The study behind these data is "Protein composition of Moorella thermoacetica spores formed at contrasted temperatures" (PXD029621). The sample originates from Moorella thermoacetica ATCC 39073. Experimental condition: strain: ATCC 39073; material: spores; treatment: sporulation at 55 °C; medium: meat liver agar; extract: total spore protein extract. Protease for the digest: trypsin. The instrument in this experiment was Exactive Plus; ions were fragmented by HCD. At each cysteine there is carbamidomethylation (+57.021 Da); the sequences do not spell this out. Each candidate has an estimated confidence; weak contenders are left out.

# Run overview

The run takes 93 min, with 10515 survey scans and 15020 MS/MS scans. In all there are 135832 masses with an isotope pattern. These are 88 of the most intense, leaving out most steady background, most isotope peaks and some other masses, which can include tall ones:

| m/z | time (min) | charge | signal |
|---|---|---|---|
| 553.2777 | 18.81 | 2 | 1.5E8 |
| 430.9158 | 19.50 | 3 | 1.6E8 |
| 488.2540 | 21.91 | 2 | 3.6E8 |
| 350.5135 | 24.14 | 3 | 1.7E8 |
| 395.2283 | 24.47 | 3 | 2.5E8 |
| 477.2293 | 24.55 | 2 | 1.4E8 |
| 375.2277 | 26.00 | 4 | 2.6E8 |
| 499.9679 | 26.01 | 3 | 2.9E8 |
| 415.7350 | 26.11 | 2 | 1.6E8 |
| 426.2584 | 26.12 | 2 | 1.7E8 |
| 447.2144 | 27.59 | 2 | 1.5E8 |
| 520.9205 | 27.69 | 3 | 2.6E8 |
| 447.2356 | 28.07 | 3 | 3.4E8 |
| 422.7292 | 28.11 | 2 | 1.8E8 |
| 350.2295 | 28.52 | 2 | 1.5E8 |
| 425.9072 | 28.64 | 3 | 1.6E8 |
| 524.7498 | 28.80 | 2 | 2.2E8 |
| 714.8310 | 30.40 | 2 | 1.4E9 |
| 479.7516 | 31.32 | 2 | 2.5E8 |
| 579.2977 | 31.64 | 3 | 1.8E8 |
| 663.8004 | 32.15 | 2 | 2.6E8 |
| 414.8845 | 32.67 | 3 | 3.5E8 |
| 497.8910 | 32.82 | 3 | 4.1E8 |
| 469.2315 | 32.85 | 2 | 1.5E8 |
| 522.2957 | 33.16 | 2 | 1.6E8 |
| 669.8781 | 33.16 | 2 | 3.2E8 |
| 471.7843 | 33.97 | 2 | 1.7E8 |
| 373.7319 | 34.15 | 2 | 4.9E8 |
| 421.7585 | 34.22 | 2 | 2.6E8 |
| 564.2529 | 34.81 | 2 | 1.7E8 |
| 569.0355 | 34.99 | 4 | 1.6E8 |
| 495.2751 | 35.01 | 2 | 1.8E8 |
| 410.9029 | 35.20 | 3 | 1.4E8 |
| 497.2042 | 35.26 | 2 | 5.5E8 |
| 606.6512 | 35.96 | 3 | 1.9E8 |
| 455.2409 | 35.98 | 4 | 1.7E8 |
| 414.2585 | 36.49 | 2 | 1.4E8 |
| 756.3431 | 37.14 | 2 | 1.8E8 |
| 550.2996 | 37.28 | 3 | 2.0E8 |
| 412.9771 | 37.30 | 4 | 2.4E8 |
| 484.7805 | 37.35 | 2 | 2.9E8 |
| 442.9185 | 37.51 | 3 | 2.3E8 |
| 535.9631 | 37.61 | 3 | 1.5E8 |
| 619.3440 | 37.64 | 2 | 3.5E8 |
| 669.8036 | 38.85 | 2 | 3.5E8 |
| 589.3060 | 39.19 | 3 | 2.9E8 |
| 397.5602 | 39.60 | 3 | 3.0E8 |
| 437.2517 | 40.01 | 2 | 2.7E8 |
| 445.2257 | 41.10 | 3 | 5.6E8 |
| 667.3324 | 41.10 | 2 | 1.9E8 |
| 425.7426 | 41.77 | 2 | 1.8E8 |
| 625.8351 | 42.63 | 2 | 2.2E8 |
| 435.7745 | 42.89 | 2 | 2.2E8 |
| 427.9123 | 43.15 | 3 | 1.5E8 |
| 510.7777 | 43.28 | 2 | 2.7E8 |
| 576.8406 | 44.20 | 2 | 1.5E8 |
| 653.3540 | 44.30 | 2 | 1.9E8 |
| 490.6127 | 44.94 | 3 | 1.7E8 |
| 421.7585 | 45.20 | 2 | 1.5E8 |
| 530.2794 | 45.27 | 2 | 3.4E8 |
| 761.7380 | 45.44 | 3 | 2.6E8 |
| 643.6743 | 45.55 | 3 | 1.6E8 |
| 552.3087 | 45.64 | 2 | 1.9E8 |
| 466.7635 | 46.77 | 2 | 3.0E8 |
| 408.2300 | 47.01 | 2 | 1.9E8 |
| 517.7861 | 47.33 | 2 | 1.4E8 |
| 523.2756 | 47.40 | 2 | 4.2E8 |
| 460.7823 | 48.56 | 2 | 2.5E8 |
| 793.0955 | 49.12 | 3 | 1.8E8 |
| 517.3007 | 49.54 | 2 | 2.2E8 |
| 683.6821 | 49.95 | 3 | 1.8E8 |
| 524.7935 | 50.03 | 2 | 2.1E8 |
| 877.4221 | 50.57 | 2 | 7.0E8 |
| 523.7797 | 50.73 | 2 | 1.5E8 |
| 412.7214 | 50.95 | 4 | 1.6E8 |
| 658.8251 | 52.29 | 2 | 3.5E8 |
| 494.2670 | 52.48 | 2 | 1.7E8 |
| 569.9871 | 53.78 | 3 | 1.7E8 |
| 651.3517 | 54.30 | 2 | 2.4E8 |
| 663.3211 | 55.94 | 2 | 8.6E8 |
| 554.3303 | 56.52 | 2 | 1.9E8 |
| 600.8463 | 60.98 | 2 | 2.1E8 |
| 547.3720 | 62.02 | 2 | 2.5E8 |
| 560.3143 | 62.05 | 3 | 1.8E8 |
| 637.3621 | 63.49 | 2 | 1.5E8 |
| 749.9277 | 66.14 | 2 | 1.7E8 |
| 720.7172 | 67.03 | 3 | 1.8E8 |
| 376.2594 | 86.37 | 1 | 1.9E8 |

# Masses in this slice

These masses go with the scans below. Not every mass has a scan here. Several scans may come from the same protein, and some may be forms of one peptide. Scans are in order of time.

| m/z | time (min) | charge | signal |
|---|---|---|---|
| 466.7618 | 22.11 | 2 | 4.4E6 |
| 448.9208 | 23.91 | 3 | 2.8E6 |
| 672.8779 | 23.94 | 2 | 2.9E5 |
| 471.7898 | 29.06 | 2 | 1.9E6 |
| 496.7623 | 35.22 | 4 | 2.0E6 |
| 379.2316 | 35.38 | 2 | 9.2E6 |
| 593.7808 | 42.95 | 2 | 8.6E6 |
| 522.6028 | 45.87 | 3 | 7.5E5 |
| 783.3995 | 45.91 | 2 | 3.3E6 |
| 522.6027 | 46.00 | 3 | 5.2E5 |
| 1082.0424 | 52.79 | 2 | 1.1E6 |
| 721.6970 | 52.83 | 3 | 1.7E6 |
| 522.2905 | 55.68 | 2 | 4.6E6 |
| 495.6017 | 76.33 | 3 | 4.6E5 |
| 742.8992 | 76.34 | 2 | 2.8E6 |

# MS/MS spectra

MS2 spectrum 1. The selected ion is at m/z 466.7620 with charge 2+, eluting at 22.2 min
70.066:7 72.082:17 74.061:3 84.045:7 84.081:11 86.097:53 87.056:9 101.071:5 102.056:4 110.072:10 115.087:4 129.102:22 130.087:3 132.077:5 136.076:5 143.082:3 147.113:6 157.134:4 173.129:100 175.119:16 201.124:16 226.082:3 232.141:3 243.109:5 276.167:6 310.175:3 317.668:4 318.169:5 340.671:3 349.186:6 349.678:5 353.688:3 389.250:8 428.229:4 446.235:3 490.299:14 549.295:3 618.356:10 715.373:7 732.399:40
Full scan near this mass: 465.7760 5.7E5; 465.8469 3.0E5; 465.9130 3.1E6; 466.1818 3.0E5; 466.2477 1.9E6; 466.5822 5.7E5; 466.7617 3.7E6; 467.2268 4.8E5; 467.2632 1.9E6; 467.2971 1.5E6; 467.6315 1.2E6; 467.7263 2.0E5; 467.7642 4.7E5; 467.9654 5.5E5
Assignments: [(175.12, "y1 +R"), (276.17, "y2 +T"), (389.25, "y3 +L"), (490.30, "y4 +T"), (618.36, "y5 +Q"), (732.40, "y6 +N"), (201.12, "b2 +SI"), (715.37, "y6-NH3"), (173.13, "a2"), (243.11, "internal-NQ"), (74.06, "immonium T"), (84.05, "immonium Q-NH3"), (86.10, "immonium L/I"), (87.06, "immonium N"), (101.07, "immonium Q")]
Match: SINQTLTR
Assignment confidence: 0.99
Could also be: nothing close

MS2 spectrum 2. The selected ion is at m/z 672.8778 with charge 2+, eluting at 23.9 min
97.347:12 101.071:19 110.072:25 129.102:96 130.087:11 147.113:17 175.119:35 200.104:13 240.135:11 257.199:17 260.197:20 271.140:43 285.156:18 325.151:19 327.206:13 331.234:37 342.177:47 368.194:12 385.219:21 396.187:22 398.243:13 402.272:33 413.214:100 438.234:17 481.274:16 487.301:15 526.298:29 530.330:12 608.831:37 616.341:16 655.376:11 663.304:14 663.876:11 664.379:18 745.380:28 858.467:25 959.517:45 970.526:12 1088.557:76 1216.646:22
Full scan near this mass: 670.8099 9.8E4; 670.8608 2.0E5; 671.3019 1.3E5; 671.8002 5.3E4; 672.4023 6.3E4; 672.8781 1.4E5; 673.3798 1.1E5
Assignments: [(175.12, "y1 +R"), (487.30, "y4 +VVN"), (616.34, "y5 +E"), (745.38, "y6 +E"), (959.52, "y8 +TI"), (1088.56, "y9 +E"), (1216.65, "y10 +K"), (608.83, "y10++"), (257.20, "b2 +KK"), (858.47, "b7"), (663.88, "prec-H2O++"), (664.38, "prec-H2O++ M+1")]
Match: KKETIEEVVNR
Assignment confidence: 0.99
Could also be: nothing close

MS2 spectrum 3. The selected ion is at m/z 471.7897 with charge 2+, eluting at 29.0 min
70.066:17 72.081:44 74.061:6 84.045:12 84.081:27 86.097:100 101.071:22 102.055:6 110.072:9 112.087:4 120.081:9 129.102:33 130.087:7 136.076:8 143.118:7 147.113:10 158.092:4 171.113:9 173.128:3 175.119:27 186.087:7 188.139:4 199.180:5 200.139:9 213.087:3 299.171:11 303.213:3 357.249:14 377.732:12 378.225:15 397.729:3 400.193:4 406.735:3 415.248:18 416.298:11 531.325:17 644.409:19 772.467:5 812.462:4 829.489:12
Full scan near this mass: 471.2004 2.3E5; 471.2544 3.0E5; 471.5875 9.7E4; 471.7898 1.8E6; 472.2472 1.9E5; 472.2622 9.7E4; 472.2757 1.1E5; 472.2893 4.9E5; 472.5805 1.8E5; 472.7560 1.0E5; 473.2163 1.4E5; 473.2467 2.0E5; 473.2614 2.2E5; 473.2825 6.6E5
Assignments: [(175.12, "y1 +R"), (303.21, "y2 +K"), (416.30, "y3 +L"), (531.33, "y4 +D"), (644.41, "y5 +L"), (772.47, "y6 +Q"), (829.49, "y7 +G"), (415.25, "y7++"), (171.11, "b2 +LG"), (299.17, "b3 +Q"), (158.09, "y1-NH3"), (377.73, "y6-H2O++"), (378.23, "y6-NH3++"), (812.46, "y7-NH3"), (406.74, "y7-NH3++"), (143.12, "a2"), (186.09, "internal-GQ"), (84.05, "immonium Q-NH3"), (84.08, "immonium K-NH3"), (86.10, "immonium L/I"), (101.07, "immonium Q"), (112.09, "immonium R-NH3")]
Match: LGQLDLKR
Assignment confidence: 0.99
Could also be: nothing close

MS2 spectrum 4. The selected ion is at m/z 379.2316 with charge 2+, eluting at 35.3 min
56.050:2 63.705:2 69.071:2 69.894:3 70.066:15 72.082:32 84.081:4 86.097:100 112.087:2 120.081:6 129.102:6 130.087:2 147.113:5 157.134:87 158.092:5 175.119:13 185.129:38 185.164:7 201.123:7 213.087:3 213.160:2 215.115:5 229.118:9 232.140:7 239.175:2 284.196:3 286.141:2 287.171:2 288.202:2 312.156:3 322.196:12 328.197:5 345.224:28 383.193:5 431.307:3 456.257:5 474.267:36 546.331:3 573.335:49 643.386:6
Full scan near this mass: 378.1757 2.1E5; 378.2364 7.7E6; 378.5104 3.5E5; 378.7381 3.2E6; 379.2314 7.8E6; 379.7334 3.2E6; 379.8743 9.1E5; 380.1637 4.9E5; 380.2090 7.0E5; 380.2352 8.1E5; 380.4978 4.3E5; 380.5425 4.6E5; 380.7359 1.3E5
Assignments: [(175.12, "y1 +R"), (232.14, "y2 +G"), (345.22, "y3 +L"), (474.27, "y4 +E"), (573.34, "y5 +V"), (287.17, "y5++"), (185.13, "b2 +AL"), (284.20, "b3 +V"), (158.09, "y1-NH3"), (215.12, "y2-NH3"), (328.20, "y3-NH3"), (456.26, "y4-H2O"), (157.13, "a2"), (185.16, "internal-LV-CO"), (201.12, "internal-VE-CO"), (213.16, "internal-LV"), (229.12, "internal-VE"), (72.08, "immonium V"), (86.10, "immonium L/I"), (112.09, "immonium R-NH3")]
Match: ALVELGR
Assignment confidence: 0.99
Could also be: nothing close

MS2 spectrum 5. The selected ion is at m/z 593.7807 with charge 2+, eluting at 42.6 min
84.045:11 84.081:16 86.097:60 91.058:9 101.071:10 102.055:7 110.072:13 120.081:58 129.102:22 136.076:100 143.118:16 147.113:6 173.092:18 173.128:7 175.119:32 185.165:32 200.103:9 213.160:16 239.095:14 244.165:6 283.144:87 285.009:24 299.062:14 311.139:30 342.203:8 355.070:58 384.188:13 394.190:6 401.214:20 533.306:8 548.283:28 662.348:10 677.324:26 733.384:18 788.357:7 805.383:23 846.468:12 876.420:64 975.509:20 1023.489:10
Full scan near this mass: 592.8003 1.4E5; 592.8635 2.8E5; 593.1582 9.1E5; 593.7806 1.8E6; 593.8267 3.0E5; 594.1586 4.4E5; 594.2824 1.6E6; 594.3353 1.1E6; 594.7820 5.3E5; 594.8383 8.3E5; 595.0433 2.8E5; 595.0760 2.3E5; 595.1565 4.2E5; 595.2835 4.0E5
Assignments: [(175.12, "y1 +R"), (401.21, "y3 +PE"), (548.28, "y4 +F"), (677.32, "y5 +E"), (805.38, "y6 +Q"), (876.42, "y7 +A"), (1023.49, "y8 +F"), (311.14, "b2 +YF"), (384.19, "y3-NH3"), (788.36, "y6-NH3"), (394.19, "y6-H2O++"), (283.14, "a2"), (200.10, "internal-AQ"), (84.05, "immonium E-H2O"), (101.07, "immonium Q"), (102.06, "immonium E"), (120.08, "immonium F"), (136.08, "immonium Y")]
Match: YFAQEFPER
Assignment confidence: 0.99
Could also be: nothing close
Probably co-isolated: LVELAEGTSIR, charge 2, m/z 594.34; its peaks: b2 213.16, b3 342.20, y5 533.31, y6 662.35, y7 733.38, y8 846.47, y9 975.51

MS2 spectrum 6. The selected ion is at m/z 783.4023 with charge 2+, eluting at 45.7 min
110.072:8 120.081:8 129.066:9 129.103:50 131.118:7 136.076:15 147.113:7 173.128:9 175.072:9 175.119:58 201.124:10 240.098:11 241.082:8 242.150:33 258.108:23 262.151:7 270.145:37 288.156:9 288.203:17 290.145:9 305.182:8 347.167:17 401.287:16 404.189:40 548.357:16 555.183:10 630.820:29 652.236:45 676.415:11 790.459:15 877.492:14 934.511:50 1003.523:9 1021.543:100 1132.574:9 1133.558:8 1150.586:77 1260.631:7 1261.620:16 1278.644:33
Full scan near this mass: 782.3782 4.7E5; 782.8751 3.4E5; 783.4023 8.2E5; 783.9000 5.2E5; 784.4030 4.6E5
Assignments: [(175.12, "y1 +R"), (288.20, "y2 +I"), (401.29, "y3 +L"), (548.36, "y4 +F"), (676.42, "y5 +Q"), (790.46, "y6 +N"), (877.49, "y7 +S"), (934.51, "y8 +G"), (1021.54, "y9 +S"), (1150.59, "y10 +E"), (1278.64, "y11 +Q"), (175.07, "b2 +SS"), (288.16, "b3 +I"), (1132.57, "y10-H2O"), (1133.56, "y10-NH3"), (1260.63, "y11-H2O"), (1261.62, "y11-NH3"), (630.82, "y11-H2O++"), (270.15, "b3-H2O"), (173.13, "internal-SI-CO"), (201.12, "internal-SI"), (240.10, "internal-QE-H2O"), (242.15, "internal-IQ"), (258.11, "internal-QE"), (120.08, "immonium F")]
Match: SSIQESGSNQFLIR
Assignment confidence: 0.99
Could also be: nothing close

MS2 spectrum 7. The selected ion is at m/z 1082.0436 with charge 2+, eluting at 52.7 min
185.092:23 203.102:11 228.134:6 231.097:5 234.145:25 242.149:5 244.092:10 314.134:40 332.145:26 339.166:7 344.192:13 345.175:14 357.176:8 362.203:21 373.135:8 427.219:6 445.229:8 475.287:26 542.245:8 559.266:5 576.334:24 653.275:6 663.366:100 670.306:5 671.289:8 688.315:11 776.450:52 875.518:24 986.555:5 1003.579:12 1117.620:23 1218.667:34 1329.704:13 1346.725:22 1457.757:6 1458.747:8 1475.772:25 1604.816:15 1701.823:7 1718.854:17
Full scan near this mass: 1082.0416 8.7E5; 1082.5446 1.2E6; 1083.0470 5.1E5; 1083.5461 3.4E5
Assignments: [(234.15, "y2 +SK"), (362.20, "y3 +Q"), (475.29, "y4 +L"), (576.33, "y5 +T"), (663.37, "y6 +S"), (776.45, "y7 +I"), (875.52, "y8 +V"), (1003.58, "y9 +Q"), (1117.62, "y10 +N"), (1218.67, "y11 +T"), (1346.73, "y12 +Q"), (1475.77, "y13 +E"), (1604.82, "y14 +E"), (1718.85, "y15 +N"), (203.10, "b2 +TT"), (332.15, "b3 +E"), (445.23, "b4 +L"), (559.27, "b5 +N"), (688.32, "b6 +E"), (344.19, "y3-H2O"), (345.18, "y3-NH3"), (986.56, "y9-NH3"), (1329.70, "y12-NH3"), (1457.76, "y13-H2O"), (1458.75, "y13-NH3"), (1701.82, "y15-NH3"), (185.09, "b2-H2O"), (314.13, "b3-H2O"), (427.22, "b4-H2O"), (542.25, "b5-NH3"), (670.31, "b6-H2O"), (671.29, "b6-NH3"), (228.13, "internal-LN"), (231.10, "internal-TE"), (242.15, "internal-LQ"), (244.09, "internal-NE"), (339.17, "internal-ELN-H2O"), (357.18, "internal-ELN"), (373.14, "internal-NEE")]
Match: TTELNEEQTNQVISTLQSK
Assignment confidence: 0.99
Could also be: nothing close

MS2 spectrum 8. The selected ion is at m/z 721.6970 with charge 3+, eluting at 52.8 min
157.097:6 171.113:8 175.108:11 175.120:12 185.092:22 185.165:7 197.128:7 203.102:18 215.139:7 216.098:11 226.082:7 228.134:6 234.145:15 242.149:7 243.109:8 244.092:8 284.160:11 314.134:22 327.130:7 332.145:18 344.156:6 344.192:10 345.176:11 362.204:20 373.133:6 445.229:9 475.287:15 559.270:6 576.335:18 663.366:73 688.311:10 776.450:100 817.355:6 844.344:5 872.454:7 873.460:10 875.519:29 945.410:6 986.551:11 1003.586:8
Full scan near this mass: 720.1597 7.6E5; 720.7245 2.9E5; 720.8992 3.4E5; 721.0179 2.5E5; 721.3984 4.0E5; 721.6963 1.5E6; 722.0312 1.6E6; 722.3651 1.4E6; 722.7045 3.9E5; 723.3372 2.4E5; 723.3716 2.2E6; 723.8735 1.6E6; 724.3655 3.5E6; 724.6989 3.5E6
The same neutral mass as scan 7, in a different charge state and at about the same time. Recurring here: that scan's y2, y3, y4, y5, y6, y7, y8 and y9.
Assignments: [(234.15, "y2 +SK"), (362.20, "y3 +Q"), (475.29, "y4 +L"), (576.34, "y5 +T"), (663.37, "y6 +S"), (776.45, "y7 +I"), (875.52, "y8 +V"), (1003.59, "y9 +Q"), (203.10, "b2 +TT"), (332.15, "b3 +E"), (445.23, "b4 +L"), (559.27, "b5 +N"), (688.31, "b6 +E"), (817.36, "b7 +E"), (945.41, "b8 +Q"), (344.19, "y3-H2O"), (345.18, "y3-NH3"), (986.55, "y9-NH3"), (185.09, "b2-H2O"), (314.13, "b3-H2O"), (175.11, "a2"), (197.13, "internal-TL-H2O"), (215.14, "internal-TL"), (216.10, "internal-TN"), (226.08, "internal-NE-H2O"), (228.13, "internal-LN"), (242.15, "internal-LQ"), (243.11, "internal-NQ"), (244.09, "internal-NE"), (344.16, "internal-QTN"), (373.13, "internal-NEE")]
Match: TTELNEEQTNQVISTLQSK
Assignment confidence: 0.99
Could also be: nothing close

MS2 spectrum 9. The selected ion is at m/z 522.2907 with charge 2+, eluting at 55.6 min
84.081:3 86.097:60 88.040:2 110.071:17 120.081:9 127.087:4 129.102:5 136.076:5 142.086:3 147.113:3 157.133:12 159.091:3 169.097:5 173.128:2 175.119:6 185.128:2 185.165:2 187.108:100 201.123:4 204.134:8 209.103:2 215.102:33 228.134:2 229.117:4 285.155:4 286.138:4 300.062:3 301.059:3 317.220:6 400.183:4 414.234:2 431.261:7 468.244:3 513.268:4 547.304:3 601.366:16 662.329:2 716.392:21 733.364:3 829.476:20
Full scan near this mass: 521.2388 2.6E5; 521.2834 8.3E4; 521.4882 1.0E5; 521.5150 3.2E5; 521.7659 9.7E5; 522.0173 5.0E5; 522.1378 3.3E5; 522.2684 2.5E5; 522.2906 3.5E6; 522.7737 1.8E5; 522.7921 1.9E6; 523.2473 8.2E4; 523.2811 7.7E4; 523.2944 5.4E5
Assignments: [(147.11, "y1 +K"), (204.13, "y2 +G"), (317.22, "y3 +L"), (431.26, "y4 +N"), (601.37, "y6 +GL"), (716.39, "y7 +D"), (829.48, "y8 +L"), (215.10, "b2 +DV"), (129.10, "y1-H2O"), (414.23, "y4-NH3"), (88.04, "a1"), (187.11, "a2"), (201.12, "internal-LD-CO"), (228.13, "internal-LN"), (229.12, "internal-LD"), (285.16, "internal-GLN"), (286.14, "internal-LDG"), (400.18, "internal-DGLN"), (84.08, "immonium K-NH3"), (86.10, "immonium L/I")]
Match: DVLDGLNLGK
Assignment confidence: 0.99
Could also be: nothing close

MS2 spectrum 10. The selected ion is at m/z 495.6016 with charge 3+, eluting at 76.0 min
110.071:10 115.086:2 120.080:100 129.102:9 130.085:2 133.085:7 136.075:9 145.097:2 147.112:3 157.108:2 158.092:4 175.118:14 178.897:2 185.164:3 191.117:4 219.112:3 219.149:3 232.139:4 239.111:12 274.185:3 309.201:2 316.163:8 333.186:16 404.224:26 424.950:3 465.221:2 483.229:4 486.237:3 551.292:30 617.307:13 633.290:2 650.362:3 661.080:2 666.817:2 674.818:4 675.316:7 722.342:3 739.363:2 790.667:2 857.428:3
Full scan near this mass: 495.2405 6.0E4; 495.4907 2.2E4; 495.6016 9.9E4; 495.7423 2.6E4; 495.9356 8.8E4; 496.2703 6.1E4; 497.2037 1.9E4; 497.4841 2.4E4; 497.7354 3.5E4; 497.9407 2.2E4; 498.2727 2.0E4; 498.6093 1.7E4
Assignments: [(175.12, "y1 +R"), (232.14, "y2 +G"), (333.19, "y3 +T"), (404.22, "y4 +A"), (551.29, "y5 +F"), (650.36, "y6 +V"), (157.11, "y1-H2O"), (158.09, "y1-NH3"), (316.16, "y3-NH3"), (191.12, "internal-FA-CO"), (219.11, "internal-FA"), (120.08, "immonium F")]
Match: IPFASTFAVFATGR
Assignment confidence: 0.90
Could also be: nothing close

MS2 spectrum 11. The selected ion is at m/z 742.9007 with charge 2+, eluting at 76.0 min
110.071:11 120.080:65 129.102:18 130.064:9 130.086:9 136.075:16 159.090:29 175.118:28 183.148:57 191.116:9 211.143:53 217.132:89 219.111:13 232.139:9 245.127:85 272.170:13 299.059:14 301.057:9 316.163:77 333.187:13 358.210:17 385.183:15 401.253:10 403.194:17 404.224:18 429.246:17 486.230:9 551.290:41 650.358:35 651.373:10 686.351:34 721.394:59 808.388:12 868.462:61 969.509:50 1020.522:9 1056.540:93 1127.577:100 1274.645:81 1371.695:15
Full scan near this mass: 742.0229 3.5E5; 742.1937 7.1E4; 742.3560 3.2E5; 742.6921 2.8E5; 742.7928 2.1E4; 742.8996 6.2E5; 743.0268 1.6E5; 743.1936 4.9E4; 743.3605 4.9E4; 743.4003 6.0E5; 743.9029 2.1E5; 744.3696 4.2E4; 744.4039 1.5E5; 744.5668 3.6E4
The same neutral mass as scan 10, in a different charge state and at about the same time. The peaks in common include scan 10's y1, y2, y3, y4, y5 and y6.
Assignments: [(175.12, "y1 +R"), (232.14, "y2 +G"), (333.19, "y3 +T"), (404.22, "y4 +A"), (551.29, "y5 +F"), (650.36, "y6 +V"), (721.39, "y7 +A"), (868.46, "y8 +F"), (969.51, "y9 +T"), (1056.54, "y10 +S"), (1127.58, "y11 +A"), (1274.65, "y12 +F"), (1371.70, "y13 +P"), (686.35, "y13++"), (211.14, "b2 +IP"), (358.21, "b3 +F"), (429.25, "b4 +A"), (316.16, "y3-NH3"), (183.15, "a2"), (401.25, "a4"), (191.12, "internal-FA-CO"), (217.13, "internal-PF-CO"), (219.11, "internal-FA"), (245.13, "internal-PF"), (403.19, "internal-PFAS"), (120.08, "immonium F")]
Match: IPFASTFAVFATGR
Assignment confidence: 0.99
Could also be: nothing close

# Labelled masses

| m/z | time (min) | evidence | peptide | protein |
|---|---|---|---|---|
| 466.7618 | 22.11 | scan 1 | SINQTLTR | secF |
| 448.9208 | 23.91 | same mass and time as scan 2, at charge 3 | KKETIEEVVNR | secF |
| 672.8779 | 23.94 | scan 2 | KKETIEEVVNR | secF |
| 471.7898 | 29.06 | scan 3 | LGQLDLKR | secF |
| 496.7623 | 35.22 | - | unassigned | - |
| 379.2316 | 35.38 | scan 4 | ALVELGR | Transketolase subunit B (Q2RLW7) |
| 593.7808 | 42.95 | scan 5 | YFAQEFPER | Transketolase subunit B (Q2RLW7) |
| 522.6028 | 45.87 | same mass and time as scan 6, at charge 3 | SSIQESGSNQFLIR | secF |
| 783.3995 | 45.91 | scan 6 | SSIQESGSNQFLIR | secF |
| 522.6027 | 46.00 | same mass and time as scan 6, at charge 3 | SSIQESGSNQFLIR | secF |
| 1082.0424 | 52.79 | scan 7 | TTELNEEQTNQVISTLQSK | secF |
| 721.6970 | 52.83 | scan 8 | TTELNEEQTNQVISTLQSK | secF |
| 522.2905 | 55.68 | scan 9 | DVLDGLNLGK | secF |
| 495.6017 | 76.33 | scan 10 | IPFASTFAVFATGR | Transketolase subunit B (Q2RLW7) |
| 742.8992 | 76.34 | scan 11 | IPFASTFAVFATGR | Transketolase subunit B (Q2RLW7) |

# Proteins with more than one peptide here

- Scans 1, 2, 3, 6, 7, 8 and 9: 6 peptides of Protein-export membrane protein SecF (secF, Q2RHU7). These scans cover residues 63-113 and 212-230 of its 310 residues.
- Scans 4, 5, 10 and 11: 3 peptides of Transketolase subunit B (Moth_0237, Q2RLW7). These scans cover residues 13-19, 39-47 and 71-84 of its 311 residues.